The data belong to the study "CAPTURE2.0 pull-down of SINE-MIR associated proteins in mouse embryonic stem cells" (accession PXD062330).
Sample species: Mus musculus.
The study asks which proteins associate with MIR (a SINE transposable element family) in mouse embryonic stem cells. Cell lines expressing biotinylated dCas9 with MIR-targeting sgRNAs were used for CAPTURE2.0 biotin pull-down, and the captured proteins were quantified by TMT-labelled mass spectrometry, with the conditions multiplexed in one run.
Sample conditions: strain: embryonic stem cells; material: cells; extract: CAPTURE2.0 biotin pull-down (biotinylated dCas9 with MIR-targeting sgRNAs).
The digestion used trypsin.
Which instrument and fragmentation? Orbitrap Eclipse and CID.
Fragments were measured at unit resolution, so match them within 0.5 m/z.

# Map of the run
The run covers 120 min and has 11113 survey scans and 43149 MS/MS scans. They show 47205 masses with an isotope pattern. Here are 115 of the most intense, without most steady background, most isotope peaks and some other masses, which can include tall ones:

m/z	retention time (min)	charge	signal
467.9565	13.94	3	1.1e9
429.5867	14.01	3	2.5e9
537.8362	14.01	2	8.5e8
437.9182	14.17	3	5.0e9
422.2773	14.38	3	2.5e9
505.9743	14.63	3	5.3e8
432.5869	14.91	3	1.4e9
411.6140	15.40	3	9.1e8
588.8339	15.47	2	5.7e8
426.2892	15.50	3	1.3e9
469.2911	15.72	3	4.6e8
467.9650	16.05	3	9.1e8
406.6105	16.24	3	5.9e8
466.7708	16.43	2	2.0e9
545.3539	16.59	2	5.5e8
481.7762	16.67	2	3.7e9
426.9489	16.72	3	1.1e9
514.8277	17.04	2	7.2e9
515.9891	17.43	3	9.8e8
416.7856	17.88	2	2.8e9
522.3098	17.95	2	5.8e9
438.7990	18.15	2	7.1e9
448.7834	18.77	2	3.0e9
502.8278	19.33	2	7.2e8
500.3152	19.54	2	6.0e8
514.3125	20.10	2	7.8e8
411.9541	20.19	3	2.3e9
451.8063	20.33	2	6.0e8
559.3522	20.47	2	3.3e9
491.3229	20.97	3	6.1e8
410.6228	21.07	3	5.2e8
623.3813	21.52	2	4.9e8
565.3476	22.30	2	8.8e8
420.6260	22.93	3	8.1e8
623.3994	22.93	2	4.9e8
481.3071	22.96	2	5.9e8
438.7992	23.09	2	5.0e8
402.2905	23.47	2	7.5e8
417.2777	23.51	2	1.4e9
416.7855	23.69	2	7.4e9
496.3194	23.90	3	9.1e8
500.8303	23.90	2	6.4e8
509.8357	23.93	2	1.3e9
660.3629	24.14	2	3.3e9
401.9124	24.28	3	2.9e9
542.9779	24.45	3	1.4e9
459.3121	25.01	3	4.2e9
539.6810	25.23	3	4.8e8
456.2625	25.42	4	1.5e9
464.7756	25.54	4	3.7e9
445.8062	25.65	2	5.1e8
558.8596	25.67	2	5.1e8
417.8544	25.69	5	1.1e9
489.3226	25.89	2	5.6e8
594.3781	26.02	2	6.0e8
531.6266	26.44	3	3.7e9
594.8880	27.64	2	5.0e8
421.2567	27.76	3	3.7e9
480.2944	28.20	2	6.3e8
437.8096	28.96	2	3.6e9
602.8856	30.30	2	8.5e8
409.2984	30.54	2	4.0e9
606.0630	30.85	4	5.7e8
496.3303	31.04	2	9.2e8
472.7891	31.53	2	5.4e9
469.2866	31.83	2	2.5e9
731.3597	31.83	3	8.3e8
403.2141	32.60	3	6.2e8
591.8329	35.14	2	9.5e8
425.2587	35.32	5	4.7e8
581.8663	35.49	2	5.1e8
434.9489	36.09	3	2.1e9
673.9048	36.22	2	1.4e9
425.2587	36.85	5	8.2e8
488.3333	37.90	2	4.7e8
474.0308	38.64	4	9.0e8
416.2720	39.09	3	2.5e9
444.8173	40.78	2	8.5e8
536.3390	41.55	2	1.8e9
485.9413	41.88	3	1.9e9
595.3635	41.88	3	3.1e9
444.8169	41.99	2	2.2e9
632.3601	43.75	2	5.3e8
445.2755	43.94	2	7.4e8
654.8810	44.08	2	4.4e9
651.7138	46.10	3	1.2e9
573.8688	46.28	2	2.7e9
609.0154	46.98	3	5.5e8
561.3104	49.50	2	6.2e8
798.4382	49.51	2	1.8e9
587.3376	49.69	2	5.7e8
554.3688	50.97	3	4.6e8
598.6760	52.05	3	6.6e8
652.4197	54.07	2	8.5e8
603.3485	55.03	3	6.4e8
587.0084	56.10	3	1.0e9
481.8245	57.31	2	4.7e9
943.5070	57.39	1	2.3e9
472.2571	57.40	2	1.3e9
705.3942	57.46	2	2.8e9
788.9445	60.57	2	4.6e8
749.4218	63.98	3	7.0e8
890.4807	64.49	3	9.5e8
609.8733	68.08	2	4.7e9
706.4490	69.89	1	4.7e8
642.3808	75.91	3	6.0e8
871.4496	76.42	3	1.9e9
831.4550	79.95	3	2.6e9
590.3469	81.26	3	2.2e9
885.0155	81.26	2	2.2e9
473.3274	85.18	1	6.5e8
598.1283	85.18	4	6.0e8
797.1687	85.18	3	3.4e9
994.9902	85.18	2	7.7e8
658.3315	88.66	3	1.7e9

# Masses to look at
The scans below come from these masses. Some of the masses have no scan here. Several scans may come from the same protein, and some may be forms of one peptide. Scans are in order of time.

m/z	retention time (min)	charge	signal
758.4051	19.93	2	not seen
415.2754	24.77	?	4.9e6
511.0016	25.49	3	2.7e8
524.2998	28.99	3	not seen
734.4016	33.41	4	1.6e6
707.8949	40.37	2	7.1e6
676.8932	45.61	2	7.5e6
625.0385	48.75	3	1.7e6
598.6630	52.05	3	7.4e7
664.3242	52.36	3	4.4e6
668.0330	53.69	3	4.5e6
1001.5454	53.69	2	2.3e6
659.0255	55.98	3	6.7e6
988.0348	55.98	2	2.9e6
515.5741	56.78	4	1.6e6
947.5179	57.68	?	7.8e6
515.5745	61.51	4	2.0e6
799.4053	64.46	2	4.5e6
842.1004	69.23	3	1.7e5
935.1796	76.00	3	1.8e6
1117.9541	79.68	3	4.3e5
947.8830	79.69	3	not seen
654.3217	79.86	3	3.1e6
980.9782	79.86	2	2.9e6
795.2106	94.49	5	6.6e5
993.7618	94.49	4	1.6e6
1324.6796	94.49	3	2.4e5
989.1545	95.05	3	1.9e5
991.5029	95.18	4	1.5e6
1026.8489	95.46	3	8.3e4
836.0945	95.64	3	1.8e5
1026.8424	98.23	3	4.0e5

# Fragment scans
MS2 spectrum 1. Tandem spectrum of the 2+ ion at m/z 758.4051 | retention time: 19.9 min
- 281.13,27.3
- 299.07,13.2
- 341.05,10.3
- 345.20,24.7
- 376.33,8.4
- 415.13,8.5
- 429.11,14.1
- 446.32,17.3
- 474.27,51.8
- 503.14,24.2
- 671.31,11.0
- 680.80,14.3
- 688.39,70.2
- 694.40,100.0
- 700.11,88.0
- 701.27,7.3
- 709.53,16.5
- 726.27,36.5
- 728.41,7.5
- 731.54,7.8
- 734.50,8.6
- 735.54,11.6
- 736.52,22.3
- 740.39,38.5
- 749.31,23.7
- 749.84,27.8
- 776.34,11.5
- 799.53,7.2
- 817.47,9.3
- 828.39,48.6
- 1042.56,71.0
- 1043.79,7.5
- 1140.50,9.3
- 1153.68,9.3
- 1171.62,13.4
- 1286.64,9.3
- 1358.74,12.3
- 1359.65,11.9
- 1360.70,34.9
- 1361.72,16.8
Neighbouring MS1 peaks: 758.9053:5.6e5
Identified fragments:
m/z 345.20: b1
m/z 376.33: y1
m/z 446.32: a2
m/z 474.27: b2
m/z 671.31: a4 or y4-NH3
m/z 688.39: y4
m/z 749.31: parent-H2O^2
m/z 799.53: y5-H2O
m/z 817.47: y5
m/z 828.39: b5
m/z 1042.56: y7
m/z 1140.50: b8
m/z 1153.68: y8-H2O
m/z 1171.62: y8
Possible peptides:
#1 [+229.1629]-DEPQEPTNK[+229.1629] (99%)

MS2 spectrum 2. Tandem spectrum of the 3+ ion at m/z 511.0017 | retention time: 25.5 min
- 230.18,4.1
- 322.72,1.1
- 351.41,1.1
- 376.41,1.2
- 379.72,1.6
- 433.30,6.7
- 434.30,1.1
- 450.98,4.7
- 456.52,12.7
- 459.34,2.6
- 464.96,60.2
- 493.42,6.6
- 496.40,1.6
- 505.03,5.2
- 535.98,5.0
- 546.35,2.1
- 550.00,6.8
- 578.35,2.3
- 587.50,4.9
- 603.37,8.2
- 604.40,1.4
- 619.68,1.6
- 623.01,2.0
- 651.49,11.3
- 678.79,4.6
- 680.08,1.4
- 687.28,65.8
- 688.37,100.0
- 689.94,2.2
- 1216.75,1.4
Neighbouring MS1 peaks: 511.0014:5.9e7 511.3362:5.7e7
Identified fragments:
m/z 433.30: y2
m/z 434.30: y2 13C
m/z 505.03: parent-H2O^3
m/z 550.00: b6^2
m/z 578.35: b7^2
m/z 587.50: b1
Possible peptides:
#1 [+229.1629]-K[+229.1629]NIQVGGK[+229.1629] (90%)

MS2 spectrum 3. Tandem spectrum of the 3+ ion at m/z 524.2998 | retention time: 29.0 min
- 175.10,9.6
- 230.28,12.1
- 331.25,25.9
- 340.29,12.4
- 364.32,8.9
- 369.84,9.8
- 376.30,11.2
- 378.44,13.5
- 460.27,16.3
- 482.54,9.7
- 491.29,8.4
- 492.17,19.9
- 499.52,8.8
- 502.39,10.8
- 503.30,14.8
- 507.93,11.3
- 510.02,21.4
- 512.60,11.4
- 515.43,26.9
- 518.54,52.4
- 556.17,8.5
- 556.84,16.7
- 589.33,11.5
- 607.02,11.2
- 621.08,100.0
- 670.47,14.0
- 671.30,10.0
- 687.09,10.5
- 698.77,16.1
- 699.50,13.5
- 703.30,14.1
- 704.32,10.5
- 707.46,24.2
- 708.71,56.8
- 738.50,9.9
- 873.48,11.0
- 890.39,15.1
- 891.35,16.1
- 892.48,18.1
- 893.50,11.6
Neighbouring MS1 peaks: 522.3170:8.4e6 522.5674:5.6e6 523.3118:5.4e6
Identified fragments:
m/z 175.10: y1
m/z 331.25: y3
m/z 378.44: b4^2
m/z 460.27: y4
m/z 492.17: b6^2
m/z 499.52: b2
m/z 518.54: parent-H2O^3
m/z 589.33: y5
m/z 621.08: b8^2
m/z 670.47: b9^2
m/z 698.77: b10^2
m/z 703.30: y6
m/z 738.50: b4-NH3
Possible peptides:
#1 [+229.1629]-RIQQLNEEVGR (99%)

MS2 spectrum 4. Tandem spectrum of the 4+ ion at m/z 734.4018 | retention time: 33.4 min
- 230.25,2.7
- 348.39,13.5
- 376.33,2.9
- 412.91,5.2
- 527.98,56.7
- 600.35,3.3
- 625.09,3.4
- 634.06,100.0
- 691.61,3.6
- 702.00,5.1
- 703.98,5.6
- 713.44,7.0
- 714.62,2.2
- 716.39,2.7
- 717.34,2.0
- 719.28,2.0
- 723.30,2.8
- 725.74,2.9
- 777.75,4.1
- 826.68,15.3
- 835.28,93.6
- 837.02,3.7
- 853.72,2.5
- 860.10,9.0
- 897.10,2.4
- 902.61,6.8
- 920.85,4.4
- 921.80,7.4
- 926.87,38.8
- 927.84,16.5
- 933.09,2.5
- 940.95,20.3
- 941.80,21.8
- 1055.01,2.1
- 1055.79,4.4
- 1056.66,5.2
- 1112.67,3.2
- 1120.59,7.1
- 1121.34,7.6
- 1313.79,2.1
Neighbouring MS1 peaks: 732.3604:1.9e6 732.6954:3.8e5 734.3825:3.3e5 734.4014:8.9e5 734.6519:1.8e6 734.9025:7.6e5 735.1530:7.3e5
Identified fragments:
m/z 348.39: y3^2
m/z 376.33: y1
m/z 412.91: y4^2
m/z 527.98: y6^2
m/z 600.35: b3
m/z 634.06: y8^2
m/z 691.61: y9^2
m/z 703.98: y13^3
m/z 713.44: b4
m/z 714.62: b4 13C
m/z 777.75: b9^2
m/z 826.68: b5
m/z 835.28: b10^2
m/z 940.95: b12^2 or b6
m/z 1120.59: b15^2
Possible peptides:
#1 [+229.1629]-NQQLINQQK[+229.1629]DPDTEEYRK[+229.1629] (99%)

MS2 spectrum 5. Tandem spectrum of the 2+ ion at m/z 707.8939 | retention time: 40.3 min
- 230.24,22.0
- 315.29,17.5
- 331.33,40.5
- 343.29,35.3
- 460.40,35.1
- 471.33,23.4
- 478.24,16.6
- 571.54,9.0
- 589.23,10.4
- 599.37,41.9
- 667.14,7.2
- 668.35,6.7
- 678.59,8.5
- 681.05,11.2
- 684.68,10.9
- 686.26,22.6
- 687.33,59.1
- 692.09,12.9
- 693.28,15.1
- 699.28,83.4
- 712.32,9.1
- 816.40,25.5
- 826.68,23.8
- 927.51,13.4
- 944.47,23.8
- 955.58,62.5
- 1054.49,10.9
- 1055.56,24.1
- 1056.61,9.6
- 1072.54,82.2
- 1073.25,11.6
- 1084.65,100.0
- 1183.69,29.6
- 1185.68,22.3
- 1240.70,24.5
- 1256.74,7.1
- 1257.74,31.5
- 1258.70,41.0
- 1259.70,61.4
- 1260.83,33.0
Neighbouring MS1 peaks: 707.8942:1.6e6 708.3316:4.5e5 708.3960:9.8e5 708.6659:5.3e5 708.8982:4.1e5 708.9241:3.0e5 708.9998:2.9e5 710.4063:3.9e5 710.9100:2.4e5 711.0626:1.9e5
Relative to scan 3, this peptide measures about 156.10 Da lighter. The peaks in common include scan 3's y3, y4 and y5. Shifted by that mass: that scan's b2 to 343.29 (b1 here).
Identified fragments:
m/z 315.29: a1
m/z 331.33: y3
m/z 343.29: b1
m/z 460.40: y4
m/z 471.33: b2
m/z 571.54: a3
m/z 589.23: y5
m/z 599.37: b3
m/z 686.26: y6-NH3
m/z 699.28: parent-H2O^2
m/z 816.40: y7
m/z 826.68: b5
m/z 927.51: y8-NH3
m/z 944.47: y8
m/z 955.58: b6
m/z 1054.49: y9-H2O
m/z 1055.56: y9-NH3
m/z 1056.61: y9-NH3 13C
m/z 1072.54: y9
m/z 1084.65: b7
m/z 1183.69: b8
m/z 1240.70: b9
Possible peptides:
#1 [+229.1629]-IQQLNEEVGR (99%)

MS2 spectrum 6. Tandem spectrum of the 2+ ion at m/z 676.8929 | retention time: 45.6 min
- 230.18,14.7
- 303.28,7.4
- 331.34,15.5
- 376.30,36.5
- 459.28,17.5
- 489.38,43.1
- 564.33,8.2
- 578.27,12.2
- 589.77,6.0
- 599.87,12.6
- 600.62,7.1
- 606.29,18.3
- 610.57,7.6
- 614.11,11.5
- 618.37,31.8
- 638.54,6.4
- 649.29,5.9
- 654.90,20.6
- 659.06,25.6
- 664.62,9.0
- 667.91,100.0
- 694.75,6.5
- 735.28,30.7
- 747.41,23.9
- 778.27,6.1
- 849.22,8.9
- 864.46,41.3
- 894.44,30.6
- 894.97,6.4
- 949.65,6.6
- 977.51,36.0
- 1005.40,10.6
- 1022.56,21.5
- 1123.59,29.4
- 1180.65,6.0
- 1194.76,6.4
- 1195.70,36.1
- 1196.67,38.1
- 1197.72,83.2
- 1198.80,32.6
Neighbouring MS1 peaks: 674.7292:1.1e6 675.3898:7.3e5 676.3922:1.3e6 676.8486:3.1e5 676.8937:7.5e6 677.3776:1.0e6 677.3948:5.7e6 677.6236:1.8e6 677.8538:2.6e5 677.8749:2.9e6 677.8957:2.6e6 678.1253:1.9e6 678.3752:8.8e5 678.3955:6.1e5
Identified fragments:
m/z 303.28: a1
m/z 331.34: b1
m/z 376.30: y1
m/z 459.28: b2
m/z 489.38: y2
m/z 578.27: a3
m/z 606.29: b3
m/z 618.37: y3
m/z 667.91: parent-H2O^2
m/z 735.28: b4
m/z 747.41: y4
m/z 864.46: b5
m/z 894.44: y5
m/z 949.65: a6
m/z 977.51: b6
m/z 1022.56: y6
Possible peptides:
#1 [+229.1629]-TQFEELK[+229.1629] (99%)

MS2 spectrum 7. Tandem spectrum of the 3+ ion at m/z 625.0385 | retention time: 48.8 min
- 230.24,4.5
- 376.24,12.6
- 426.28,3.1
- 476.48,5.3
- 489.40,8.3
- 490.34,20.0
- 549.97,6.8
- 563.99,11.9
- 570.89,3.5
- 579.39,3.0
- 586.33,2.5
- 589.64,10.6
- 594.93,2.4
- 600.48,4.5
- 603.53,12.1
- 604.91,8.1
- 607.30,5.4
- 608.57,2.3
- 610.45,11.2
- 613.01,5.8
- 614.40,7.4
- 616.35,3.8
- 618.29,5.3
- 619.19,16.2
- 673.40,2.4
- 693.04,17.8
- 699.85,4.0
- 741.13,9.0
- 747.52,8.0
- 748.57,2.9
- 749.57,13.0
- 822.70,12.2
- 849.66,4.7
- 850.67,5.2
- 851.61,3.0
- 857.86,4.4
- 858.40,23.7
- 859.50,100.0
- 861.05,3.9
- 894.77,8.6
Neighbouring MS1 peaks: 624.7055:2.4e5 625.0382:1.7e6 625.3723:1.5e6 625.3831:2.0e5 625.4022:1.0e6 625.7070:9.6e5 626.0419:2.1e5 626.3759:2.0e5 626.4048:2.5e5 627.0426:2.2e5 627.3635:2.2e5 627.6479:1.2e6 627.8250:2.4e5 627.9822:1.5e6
Against scan 6, this peptide measures about 520.32 Da heavier. Recurring here: that scan's y1, y2, y3, y4 and y5.
Identified fragments:
m/z 376.24: y1
m/z 426.28: b3^2
m/z 489.40: y2
m/z 490.34: b4^2
m/z 563.99: b5^2
m/z 600.48: y3-H2O
m/z 618.29: y3
m/z 619.19: parent-H2O^3
m/z 693.04: b7^2
m/z 741.13: y8^2
m/z 747.52: y4
m/z 748.57: y4 13C
m/z 749.57: b8^2
m/z 894.77: y5
Possible peptides:
#1 [+229.1629]-YK[+229.1629]TQFEELK[+229.1629] (99%)

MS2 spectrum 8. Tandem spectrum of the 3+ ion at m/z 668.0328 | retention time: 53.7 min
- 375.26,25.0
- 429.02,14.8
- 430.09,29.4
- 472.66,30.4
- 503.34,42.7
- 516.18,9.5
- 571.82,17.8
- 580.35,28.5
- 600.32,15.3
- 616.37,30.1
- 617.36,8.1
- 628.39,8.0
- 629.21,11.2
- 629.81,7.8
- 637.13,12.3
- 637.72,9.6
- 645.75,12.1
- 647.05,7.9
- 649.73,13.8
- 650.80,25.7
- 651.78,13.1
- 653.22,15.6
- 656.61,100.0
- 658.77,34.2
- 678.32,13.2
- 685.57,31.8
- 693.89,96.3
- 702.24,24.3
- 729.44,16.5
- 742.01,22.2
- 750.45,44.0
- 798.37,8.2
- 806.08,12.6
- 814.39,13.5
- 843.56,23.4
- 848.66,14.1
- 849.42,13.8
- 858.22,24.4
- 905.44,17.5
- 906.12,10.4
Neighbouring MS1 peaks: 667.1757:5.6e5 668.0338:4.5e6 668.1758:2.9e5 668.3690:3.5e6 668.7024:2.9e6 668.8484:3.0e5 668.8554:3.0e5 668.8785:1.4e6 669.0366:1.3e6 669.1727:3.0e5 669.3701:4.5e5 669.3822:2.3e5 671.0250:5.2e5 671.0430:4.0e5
Identified fragments:
m/z 375.26: y3
m/z 503.34: y4
m/z 580.35: b9^2
m/z 600.32: y10^2
m/z 616.37: y5
m/z 617.36: y5 13C
m/z 628.39: b10-H2O^2
m/z 650.80: y11^2
m/z 693.89: b11^2
m/z 729.44: y6
m/z 750.45: b12^2
m/z 814.39: b13^2
m/z 843.56: y7
m/z 858.22: b14^2
Possible peptides:
#1 [+229.1629]-SNASLTNNQNLIQSLR (99%)

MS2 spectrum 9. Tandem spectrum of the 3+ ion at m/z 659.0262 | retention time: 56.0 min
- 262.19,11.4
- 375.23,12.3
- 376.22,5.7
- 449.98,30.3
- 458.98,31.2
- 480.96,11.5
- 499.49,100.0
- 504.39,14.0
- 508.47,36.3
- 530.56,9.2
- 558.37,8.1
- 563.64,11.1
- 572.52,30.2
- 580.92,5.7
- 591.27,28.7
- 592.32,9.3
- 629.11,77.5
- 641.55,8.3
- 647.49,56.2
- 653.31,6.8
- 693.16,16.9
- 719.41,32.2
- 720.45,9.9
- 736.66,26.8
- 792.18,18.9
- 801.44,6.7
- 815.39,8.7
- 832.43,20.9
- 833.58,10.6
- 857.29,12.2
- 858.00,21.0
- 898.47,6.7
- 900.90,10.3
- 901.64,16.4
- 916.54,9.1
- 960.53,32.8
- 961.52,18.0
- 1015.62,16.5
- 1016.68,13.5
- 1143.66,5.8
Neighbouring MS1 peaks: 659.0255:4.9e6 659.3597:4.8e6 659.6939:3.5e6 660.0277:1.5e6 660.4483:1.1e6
Identified fragments:
m/z 262.19: y2
m/z 375.23: y3
m/z 458.98: b6^2
m/z 480.96: y8^2
m/z 499.49: b7-H2O^2
m/z 504.39: y4
m/z 508.47: b7^2
m/z 530.56: y9^2
m/z 558.37: b3
m/z 572.52: b8^2
m/z 580.92: y10^2
m/z 591.27: y5
m/z 592.32: y5 13C
m/z 629.11: b9^2
m/z 653.31: parent-H2O^3
m/z 693.16: b10^2
m/z 719.41: y6
m/z 720.45: y6 13C
m/z 736.66: b11^2
m/z 792.18: b12-H2O^2
m/z 815.39: b5
m/z 832.43: y7
m/z 833.58: y7 13C
m/z 898.47: b6-H2O
m/z 900.90: b14^2
m/z 916.54: b6
m/z 960.53: y8
m/z 961.52: y8 13C
m/z 1015.62: b7
m/z 1016.68: b7 13C
m/z 1143.66: b8
Possible peptides:
#1 [+229.1629]-SLQEQTVQLQSELSR (99%)

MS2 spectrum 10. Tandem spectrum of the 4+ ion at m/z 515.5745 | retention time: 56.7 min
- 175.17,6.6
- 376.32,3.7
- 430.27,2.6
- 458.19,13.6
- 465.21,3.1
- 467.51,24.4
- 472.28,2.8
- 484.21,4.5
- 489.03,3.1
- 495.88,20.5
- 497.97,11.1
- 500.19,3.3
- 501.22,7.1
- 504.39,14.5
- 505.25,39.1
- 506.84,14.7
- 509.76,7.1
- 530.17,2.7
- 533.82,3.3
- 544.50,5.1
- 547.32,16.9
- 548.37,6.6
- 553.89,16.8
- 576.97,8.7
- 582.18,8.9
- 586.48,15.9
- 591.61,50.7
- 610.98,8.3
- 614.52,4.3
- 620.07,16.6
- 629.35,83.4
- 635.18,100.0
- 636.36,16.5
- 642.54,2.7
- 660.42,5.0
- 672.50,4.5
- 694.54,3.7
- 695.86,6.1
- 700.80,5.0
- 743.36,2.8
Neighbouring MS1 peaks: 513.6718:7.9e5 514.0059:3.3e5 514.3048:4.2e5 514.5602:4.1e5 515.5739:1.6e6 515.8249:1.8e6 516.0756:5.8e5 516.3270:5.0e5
Identified fragments:
m/z 175.17: y1
m/z 467.51: y9^3 or b8^3
m/z 505.25: y10^3 or b9^3
m/z 547.32: y4 or b3
m/z 586.48: b11^3
m/z 629.35: b12^3
Possible peptides:
#1 [+229.1629]-STELLIRK[+229.1629]LPFQR (95%)

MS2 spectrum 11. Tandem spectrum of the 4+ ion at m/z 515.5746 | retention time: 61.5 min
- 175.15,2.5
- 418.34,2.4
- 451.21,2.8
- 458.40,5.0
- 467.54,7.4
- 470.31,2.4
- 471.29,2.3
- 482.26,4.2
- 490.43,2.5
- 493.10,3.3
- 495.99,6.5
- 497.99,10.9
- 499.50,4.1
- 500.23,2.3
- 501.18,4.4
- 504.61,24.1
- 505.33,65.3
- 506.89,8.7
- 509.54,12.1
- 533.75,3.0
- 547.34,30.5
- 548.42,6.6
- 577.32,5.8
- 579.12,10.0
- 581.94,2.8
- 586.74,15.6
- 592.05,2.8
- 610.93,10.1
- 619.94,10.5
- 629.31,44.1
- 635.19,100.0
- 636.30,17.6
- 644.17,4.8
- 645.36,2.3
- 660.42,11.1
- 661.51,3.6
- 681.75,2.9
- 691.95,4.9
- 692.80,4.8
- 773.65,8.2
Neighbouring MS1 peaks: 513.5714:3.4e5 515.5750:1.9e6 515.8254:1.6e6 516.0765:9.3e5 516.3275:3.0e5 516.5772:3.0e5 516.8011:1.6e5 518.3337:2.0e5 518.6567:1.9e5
Same precursor as scan 10, but 5 min later. Recurring here: scan 10's b11^3, b12^3 and y1.
Identified fragments:
m/z 175.15: y1
m/z 418.34: b2
m/z 505.33: y10^3 or b9^3
m/z 509.54: y6^2
m/z 547.34: y4 or b3
m/z 579.12: y7-NH3^2
m/z 586.74: b11^3
m/z 629.31: b12^3
m/z 644.17: y8^2
m/z 660.42: y5 or b4
Possible peptides:
#1 [+229.1629]-STELLIRK[+229.1629]LPFQR (98%)

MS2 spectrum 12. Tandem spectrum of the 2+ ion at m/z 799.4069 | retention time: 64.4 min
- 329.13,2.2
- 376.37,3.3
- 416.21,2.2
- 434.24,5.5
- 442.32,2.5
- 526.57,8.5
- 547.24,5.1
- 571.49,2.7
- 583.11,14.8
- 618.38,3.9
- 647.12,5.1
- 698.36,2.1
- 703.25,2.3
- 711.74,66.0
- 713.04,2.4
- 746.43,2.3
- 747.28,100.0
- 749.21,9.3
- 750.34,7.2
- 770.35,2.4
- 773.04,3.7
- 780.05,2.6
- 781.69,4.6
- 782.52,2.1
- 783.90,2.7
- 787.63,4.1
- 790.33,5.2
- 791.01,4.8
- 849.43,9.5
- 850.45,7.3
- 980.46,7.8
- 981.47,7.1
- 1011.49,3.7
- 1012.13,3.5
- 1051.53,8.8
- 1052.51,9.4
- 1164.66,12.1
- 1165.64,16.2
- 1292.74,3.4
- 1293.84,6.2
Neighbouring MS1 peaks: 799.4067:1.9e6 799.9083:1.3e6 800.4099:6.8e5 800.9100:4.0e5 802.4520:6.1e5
Identified fragments:
m/z 416.21: y4-H2O
m/z 434.24: y4
m/z 547.24: y5
m/z 618.38: y6
m/z 749.21: y7
m/z 750.34: b5
m/z 790.33: parent-H2O^2
m/z 849.43: b6
m/z 980.46: b7
m/z 1051.53: b8
m/z 1164.66: b9
m/z 1292.74: b10
Possible peptides:
#1 [+229.1629]-FQSSAVMALQEAS (99%)

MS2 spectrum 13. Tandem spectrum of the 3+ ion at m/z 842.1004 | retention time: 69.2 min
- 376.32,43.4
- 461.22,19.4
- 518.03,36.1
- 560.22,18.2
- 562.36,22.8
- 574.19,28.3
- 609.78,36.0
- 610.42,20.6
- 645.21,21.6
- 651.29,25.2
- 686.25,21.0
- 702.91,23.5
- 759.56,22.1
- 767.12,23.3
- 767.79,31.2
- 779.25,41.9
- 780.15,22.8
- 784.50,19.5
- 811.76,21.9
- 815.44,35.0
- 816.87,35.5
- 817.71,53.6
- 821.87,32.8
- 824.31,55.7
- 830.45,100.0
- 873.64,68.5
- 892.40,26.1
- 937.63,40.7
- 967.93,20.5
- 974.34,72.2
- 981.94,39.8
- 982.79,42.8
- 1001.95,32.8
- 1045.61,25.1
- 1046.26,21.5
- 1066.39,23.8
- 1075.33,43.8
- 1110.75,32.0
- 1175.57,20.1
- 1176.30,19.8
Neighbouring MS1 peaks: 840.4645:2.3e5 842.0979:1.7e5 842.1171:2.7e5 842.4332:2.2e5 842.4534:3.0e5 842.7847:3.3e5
Identified fragments:
m/z 461.22: b6^2
m/z 518.03: b7^2
m/z 574.19: b8^2
m/z 651.29: y5
m/z 702.91: b11^2
m/z 767.79: b12^2
m/z 779.25: y6
m/z 780.15: y6 13C
m/z 816.87: b13^2
m/z 873.64: b14^2
m/z 892.40: y7
m/z 937.63: b15^2
m/z 1001.95: b16^2
m/z 1045.61: b17^2
m/z 1175.57: b19^2
Possible peptides:
#1 [+229.1629]-SLPHQEILAADEVLQESEMR (99%)

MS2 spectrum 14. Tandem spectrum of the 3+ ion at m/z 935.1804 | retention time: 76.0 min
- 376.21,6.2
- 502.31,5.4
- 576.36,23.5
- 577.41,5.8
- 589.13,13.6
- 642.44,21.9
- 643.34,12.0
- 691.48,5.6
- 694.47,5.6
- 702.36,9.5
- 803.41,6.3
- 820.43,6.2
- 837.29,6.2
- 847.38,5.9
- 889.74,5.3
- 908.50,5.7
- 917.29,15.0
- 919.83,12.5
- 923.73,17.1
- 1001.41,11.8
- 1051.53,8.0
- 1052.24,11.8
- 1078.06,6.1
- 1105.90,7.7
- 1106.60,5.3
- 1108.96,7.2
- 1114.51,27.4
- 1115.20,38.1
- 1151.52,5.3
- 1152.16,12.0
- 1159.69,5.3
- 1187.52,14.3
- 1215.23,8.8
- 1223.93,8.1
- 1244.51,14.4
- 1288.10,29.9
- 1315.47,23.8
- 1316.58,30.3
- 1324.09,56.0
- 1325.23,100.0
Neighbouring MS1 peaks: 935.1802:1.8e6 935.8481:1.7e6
Identified fragments:
m/z 376.21: y1
m/z 502.31: b3
m/z 576.36: y3
m/z 577.41: y3 13C
m/z 589.13: b4
m/z 691.48: y4
m/z 702.36: b5
m/z 820.43: y5
m/z 917.29: b7
m/z 1001.41: y15^2
m/z 1051.53: y16^2
m/z 1114.51: b18^2
m/z 1151.52: y18^2
m/z 1187.52: y19^2
m/z 1244.51: y20^2
Possible peptides:
#1 [+229.1629]-SNASLTNNQNLIQSLREDLSK[+229.1629] (99%)

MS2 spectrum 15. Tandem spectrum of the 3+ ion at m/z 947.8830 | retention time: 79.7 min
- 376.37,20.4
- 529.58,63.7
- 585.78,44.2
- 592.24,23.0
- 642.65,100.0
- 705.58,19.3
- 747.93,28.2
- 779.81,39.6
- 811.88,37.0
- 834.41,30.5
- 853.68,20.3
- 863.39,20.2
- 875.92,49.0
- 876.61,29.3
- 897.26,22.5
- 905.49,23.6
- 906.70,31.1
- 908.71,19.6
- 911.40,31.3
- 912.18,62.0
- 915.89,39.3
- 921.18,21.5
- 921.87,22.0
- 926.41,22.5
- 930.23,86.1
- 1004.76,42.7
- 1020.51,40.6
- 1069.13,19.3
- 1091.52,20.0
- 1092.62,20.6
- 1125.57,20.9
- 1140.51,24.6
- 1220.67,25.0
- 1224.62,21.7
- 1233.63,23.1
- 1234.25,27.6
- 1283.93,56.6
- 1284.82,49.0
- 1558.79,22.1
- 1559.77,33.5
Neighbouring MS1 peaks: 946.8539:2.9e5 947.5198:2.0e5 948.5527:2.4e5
Identified fragments:
m/z 376.37: y1
m/z 529.58: b5^2
m/z 585.78: b6^2
m/z 592.24: y3
m/z 642.65: b7^2
m/z 705.58: y4
m/z 747.93: b9^2
m/z 779.81: y12^2
m/z 811.88: b10^2
m/z 834.41: y5
m/z 875.92: b11^2
m/z 905.49: y6
m/z 911.40: b12^2
m/z 1004.76: b14^2
m/z 1020.51: y7
m/z 1069.13: b15^2
m/z 1091.52: y8
m/z 1125.57: b16^2
m/z 1220.67: y9
m/z 1224.62: b18-H2O^2
m/z 1233.63: b18^2
m/z 1283.93: b7
m/z 1284.82: b7 13C
m/z 1558.79: y12
Possible peptides:
#1 [+229.1629]-K[+229.1629]LELDILPLQEAN[+0.9840]AELSEK[+229.1629] (95%)

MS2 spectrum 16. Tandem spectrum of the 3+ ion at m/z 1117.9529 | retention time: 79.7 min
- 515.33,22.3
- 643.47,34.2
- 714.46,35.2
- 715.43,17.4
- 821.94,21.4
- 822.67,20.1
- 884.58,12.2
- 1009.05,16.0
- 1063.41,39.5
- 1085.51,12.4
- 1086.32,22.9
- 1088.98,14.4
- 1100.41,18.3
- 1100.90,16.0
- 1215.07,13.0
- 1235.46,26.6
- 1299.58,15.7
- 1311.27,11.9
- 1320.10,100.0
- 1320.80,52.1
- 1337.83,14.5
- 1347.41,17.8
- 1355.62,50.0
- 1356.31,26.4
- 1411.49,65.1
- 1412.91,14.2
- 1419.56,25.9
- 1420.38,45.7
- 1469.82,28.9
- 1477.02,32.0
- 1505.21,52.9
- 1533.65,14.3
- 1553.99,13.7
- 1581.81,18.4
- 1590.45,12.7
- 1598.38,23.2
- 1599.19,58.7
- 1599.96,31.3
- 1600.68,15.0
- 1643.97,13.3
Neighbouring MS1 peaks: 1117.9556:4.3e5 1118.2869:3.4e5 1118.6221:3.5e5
Identified fragments:
m/z 515.33: b3
m/z 643.47: y5
m/z 714.46: b5
m/z 715.43: b5 13C
m/z 821.94: y12^2
m/z 884.58: y7
m/z 1215.07: y19^2
m/z 1320.10: y21^2
m/z 1320.80: b11-NH3
m/z 1337.83: b11
m/z 1355.62: y22^2 or b21^2
m/z 1419.56: y23^2
Possible peptides:
#1 [+229.1629]-DAVQAPLNVSLNEEGK[+229.1629]SQEQILEILR (90%)

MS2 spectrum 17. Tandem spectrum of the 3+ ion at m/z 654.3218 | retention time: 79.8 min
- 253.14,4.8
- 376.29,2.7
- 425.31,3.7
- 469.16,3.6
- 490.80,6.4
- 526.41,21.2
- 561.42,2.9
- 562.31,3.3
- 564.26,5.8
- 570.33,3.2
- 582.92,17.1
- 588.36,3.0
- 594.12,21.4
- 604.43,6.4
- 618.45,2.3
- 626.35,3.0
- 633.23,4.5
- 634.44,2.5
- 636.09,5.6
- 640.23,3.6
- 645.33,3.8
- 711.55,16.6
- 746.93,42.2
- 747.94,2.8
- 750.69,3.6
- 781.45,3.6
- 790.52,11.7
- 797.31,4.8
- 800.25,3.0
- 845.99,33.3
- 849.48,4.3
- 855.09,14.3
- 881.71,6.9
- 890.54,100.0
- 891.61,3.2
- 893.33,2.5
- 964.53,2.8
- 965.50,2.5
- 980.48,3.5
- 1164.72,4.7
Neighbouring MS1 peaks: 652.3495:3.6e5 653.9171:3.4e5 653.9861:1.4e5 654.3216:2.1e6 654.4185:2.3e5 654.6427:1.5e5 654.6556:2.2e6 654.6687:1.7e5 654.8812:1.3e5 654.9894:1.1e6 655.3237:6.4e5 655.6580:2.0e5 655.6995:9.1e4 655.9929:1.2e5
Compared with scan 12, the neutral mass is about 363.14 Da heavier. Recurring here: scan 12's b6, b7 and b9. Moved by the same mass: that scan's y4 to 797.31 (y7 here).
Identified fragments:
m/z 253.14: y2
m/z 469.16: y4
m/z 526.41: b8^2
m/z 564.26: a3
m/z 582.92: b9^2
m/z 711.55: b11^2
m/z 746.93: b12^2
m/z 781.45: b13-H2O^2
m/z 790.52: b13^2
m/z 797.31: y7
m/z 845.99: b14-H2O^2
m/z 849.48: b6
m/z 855.09: b14^2
m/z 890.54: b15^2
m/z 980.48: b7
m/z 1164.72: b9
Possible peptides:
#1 [+229.1629]-FQSSAVMALQEASEAY (90%)

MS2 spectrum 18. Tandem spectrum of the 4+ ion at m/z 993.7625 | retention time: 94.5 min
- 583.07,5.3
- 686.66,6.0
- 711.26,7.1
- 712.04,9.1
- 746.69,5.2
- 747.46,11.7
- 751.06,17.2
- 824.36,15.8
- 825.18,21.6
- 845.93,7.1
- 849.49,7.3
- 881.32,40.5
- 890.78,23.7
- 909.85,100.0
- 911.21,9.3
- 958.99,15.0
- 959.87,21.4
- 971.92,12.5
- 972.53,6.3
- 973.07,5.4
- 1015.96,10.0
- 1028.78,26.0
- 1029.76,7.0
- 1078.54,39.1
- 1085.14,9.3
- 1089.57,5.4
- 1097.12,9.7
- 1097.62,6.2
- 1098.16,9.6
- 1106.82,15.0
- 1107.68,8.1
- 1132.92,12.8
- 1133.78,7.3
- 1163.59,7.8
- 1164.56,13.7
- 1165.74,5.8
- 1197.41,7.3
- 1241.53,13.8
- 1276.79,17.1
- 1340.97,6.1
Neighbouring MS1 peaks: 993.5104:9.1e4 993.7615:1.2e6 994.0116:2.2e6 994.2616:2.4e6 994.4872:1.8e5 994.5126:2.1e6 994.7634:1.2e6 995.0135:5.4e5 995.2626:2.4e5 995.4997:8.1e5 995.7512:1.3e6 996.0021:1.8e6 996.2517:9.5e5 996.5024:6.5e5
Identified fragments:
m/z 686.66: y10^2
m/z 751.06: y11^2
m/z 824.36: y12^2
m/z 849.49: b6
m/z 881.32: y13^2
m/z 909.85: y14^2
m/z 958.99: y15^2
m/z 971.92: b16^2
m/z 1015.96: y16^2
m/z 1028.78: b17^2
m/z 1078.54: b18^2
m/z 1097.12: y17^2
m/z 1106.82: b19^2
m/z 1132.92: y18^2
m/z 1164.56: b9
m/z 1165.74: b9 13C
m/z 1197.41: y19^2
m/z 1340.97: y22^2
Possible peptides:
#1 [+229.1629]-FQSSAVMALQEASEAYLVGLFEDTNLC[+57.0215]AIHAK[+229.1629] (90%)

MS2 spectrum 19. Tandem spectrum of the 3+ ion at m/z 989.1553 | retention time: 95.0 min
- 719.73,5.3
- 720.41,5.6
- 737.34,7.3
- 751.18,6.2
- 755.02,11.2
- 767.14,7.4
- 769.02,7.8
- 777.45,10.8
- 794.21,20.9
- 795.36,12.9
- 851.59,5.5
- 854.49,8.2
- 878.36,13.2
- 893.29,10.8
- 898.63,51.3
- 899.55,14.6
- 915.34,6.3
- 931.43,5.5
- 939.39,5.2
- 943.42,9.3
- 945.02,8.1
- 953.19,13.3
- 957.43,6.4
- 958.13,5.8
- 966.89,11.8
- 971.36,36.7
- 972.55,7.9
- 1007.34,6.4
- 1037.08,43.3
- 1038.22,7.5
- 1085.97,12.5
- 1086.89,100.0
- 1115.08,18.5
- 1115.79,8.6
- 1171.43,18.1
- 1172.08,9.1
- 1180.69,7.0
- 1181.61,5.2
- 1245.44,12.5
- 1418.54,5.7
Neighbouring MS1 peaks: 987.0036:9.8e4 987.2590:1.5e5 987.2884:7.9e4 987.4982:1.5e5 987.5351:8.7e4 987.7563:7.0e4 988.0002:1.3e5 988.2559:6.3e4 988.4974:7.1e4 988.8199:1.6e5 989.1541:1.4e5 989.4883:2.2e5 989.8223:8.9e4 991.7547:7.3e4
Identified fragments:
m/z 755.02: b12^2
m/z 777.45: y7-H2O
m/z 898.63: b15^2
m/z 971.36: b16-H2O^2
m/z 1007.34: y9
m/z 1085.97: b18^2
m/z 1171.43: b20^2
m/z 1180.69: b9
m/z 1181.61: b9 13C
Possible peptides:
#1 [+229.1629]-FQSSAVM[+15.9949]ALQEASEAYLVGLFEDTN (60%)
#2 anything else (40%)

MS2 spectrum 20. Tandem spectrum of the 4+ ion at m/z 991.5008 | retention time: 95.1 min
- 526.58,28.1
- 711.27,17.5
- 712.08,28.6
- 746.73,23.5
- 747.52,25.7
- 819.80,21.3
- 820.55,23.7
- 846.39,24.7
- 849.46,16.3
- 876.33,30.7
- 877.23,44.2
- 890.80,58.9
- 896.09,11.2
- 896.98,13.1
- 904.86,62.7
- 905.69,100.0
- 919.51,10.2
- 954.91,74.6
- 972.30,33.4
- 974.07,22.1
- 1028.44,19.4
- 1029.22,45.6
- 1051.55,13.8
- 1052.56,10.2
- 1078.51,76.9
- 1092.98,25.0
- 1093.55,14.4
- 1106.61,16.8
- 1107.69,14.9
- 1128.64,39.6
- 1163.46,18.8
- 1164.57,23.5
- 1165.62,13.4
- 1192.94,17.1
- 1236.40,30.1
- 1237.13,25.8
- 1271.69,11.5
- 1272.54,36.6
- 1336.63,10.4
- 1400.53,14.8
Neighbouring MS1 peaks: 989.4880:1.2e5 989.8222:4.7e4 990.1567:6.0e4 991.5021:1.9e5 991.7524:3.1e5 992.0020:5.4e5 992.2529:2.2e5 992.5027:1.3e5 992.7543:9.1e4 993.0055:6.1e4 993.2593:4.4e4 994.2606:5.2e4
Identified fragments:
m/z 849.46: b6
m/z 904.86: y14^2
m/z 919.51: y6
m/z 972.30: b16^2
m/z 1028.44: b17^2
m/z 1051.55: b8
m/z 1052.56: b8 13C
m/z 1078.51: b18^2
m/z 1092.98: y17^2
m/z 1106.61: b19^2
m/z 1163.46: b20^2
m/z 1164.57: b9
m/z 1165.62: b9 13C
m/z 1192.94: y19^2
m/z 1236.40: y20^2
m/z 1237.13: b21^2
m/z 1271.69: y21^2
m/z 1336.63: y22^2
m/z 1400.53: y23^2 or b24-H2O^2
Possible peptides:
#1 [+229.1629]-FQSSAVMALQEASEAYLVGLFEDTNLC[+47.9847]AIHAK[+229.1629] (35%)
#2 anything else (65%)

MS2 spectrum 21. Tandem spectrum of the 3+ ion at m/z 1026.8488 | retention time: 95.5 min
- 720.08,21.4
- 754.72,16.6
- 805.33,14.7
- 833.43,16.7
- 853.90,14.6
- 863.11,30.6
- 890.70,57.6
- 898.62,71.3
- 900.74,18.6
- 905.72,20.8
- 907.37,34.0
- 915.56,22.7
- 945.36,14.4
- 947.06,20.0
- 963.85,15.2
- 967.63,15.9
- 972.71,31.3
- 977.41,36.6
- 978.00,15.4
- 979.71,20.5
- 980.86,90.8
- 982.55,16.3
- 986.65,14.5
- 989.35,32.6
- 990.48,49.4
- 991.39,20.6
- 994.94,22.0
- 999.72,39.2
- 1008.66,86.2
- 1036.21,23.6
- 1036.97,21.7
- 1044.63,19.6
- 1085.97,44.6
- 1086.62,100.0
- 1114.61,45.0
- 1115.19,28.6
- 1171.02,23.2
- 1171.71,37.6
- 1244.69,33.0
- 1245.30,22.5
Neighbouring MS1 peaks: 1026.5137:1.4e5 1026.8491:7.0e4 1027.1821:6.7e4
Identified fragments:
m/z 833.43: y7-H2O
m/z 853.90: b14-H2O^2
m/z 863.11: b14^2
m/z 898.62: b15^2
m/z 1085.97: b18^2
m/z 1114.61: b19^2
m/z 1171.02: b20^2
m/z 1244.69: b21^2
Possible peptides:
#1 [+229.1629]-FQSSAVM[+15.9949]ALQEASEAYLVGLFEDTNL (60%)
#2 anything else (40%)

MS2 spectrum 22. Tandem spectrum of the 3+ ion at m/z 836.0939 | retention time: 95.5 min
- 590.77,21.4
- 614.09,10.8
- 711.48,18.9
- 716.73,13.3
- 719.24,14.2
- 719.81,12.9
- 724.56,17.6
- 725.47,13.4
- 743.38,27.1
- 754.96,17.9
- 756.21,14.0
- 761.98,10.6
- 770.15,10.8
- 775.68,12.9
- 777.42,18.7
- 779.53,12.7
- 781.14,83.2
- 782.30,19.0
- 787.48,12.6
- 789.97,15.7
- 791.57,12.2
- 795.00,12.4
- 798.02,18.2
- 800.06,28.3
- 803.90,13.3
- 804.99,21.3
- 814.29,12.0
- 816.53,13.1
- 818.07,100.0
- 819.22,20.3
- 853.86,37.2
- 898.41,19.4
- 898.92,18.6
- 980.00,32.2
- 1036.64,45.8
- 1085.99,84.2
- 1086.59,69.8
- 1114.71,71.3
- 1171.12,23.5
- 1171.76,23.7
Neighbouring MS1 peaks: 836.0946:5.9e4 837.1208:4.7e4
Identified fragments:
m/z 711.48: y6
m/z 754.96: b12^2
m/z 853.86: b14-H2O^2
m/z 898.41: b15^2
m/z 980.00: b16^2
m/z 1036.64: b17^2
m/z 1085.99: b18^2
m/z 1114.71: b19^2
m/z 1171.12: b20^2
Possible peptides:
#1 [+229.1629]-FQSSAVM[+15.9949]ALQEASEAYLVGLF (60%)
#2 anything else (40%)

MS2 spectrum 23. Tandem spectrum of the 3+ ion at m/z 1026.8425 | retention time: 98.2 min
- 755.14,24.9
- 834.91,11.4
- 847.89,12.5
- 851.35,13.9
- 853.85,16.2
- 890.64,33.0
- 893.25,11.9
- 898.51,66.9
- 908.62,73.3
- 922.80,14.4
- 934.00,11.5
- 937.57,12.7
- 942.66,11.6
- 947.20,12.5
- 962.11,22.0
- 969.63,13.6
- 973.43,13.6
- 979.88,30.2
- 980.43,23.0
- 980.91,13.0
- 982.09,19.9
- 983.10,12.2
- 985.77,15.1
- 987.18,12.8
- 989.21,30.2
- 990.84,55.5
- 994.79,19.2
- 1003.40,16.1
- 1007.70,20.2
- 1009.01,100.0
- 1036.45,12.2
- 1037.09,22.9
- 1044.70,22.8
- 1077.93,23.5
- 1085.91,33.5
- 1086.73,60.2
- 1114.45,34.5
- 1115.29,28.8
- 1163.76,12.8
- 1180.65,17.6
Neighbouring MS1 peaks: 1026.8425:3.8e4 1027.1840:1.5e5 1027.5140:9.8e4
Identified fragments:
m/z 851.35: y7
m/z 898.51: b15^2
m/z 908.62: y8
m/z 979.88: b16^2
m/z 1007.70: y9
m/z 1114.45: b19^2
m/z 1163.76: b9-NH3
m/z 1180.65: b9
Possible peptides:
#1 [+229.1629]-FQSSAVM[+15.9949]ALQEASEAYLVGLFEDTNL (60%)
#2 anything else (40%)

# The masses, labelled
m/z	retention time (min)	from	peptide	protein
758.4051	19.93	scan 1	[+229.1629]-DEPQEPTNK[+229.1629]	Tpr
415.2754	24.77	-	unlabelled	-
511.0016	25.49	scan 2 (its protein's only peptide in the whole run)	[+229.1629]-K[+229.1629]NIQVGGK[+229.1629]	Uncharacterized protein (Q8BS38) (rests on one peptide)
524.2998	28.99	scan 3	[+229.1629]-RIQQLNEEVGR	Tpr
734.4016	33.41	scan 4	[+229.1629]-NQQLINQQK[+229.1629]DPDTEEYRK[+229.1629]	Tpr
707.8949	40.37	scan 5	[+229.1629]-IQQLNEEVGR	Tpr
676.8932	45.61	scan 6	[+229.1629]-TQFEELK[+229.1629]	Tpr
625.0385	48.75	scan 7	[+229.1629]-YK[+229.1629]TQFEELK[+229.1629]	Tpr
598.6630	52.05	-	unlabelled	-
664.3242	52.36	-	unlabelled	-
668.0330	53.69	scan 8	[+229.1629]-SNASLTNNQNLIQSLR	Tpr
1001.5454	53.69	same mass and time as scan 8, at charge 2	[+229.1629]-SNASLTNNQNLIQSLR	Tpr
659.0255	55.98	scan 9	[+229.1629]-SLQEQTVQLQSELSR	Tpr
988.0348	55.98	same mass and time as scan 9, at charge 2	[+229.1629]-SLQEQTVQLQSELSR	Tpr
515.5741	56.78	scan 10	[+229.1629]-STELLIRK[+229.1629]LPFQR	H3c2 (or a close relative)
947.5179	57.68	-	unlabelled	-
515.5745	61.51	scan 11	[+229.1629]-STELLIRK[+229.1629]LPFQR	H3c2 (or a close relative)
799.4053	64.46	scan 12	[+229.1629]-FQSSAVMALQEAS	H3c2
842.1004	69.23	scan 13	[+229.1629]-SLPHQEILAADEVLQESEMR	Znf148
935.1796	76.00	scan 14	[+229.1629]-SNASLTNNQNLIQSLREDLSK[+229.1629]	Tpr
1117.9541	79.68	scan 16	[+229.1629]-DAVQAPLNVSLNEEGK[+229.1629]SQEQILEILR	Tpr
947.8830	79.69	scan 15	[+229.1629]-K[+229.1629]LELDILPLQEAN[+0.9840]AELSEK[+229.1629]	Tpr
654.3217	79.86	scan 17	[+229.1629]-FQSSAVMALQEASEAY	H3c2
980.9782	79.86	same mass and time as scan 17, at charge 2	[+229.1629]-FQSSAVMALQEASEAY	H3c2
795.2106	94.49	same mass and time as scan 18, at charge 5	[+229.1629]-FQSSAVMALQEASEAYLVGLFEDTNLC[+57.0215]AIHAK[+229.1629]	H3c2
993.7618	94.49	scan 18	[+229.1629]-FQSSAVMALQEASEAYLVGLFEDTNLC[+57.0215]AIHAK[+229.1629]	H3c2
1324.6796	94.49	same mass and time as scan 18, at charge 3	[+229.1629]-FQSSAVMALQEASEAYLVGLFEDTNLC[+57.0215]AIHAK[+229.1629]	H3c2
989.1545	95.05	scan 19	[+229.1629]-FQSSAVM[+15.9949]ALQEASEAYLVGLFEDTN (uncertain)	H3c2, if the peptide is right
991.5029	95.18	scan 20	[+229.1629]-FQSSAVMALQEASEAYLVGLFEDTNLC[+47.9847]AIHAK[+229.1629] (only a guess)	H3c2, if the peptide is right
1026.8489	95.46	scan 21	[+229.1629]-FQSSAVM[+15.9949]ALQEASEAYLVGLFEDTNL (uncertain)	H3c2, if the peptide is right
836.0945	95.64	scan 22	[+229.1629]-FQSSAVM[+15.9949]ALQEASEAYLVGLF (uncertain)	H3c2, if the peptide is right
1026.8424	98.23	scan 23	[+229.1629]-FQSSAVM[+15.9949]ALQEASEAYLVGLFEDTNL (uncertain)	H3c2, if the peptide is right

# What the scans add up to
- Scans 1, 3, 4, 5, 6, 7, 8, 9, 14, 15 and 16: 11 peptides of Nucleoprotein TPR (Tpr, F6ZDS4). These scans cover residues 1250-1275, 1373-1391, 1413-1430, 1441-1451, 1459-1479, 1515-1523, 1587-1601 and 1699-1707 of its 2431 residues.
- Scans 10, 11, 12, 17 and 18: 4 peptides of Histone H3.2 (H3c2, P84228). These scans cover residues 58-70 and 85-116 of its 136 residues. 1 of the peptides could also come from a close relative. Scans 19, 20, 21, 22 and 23 may belong here too.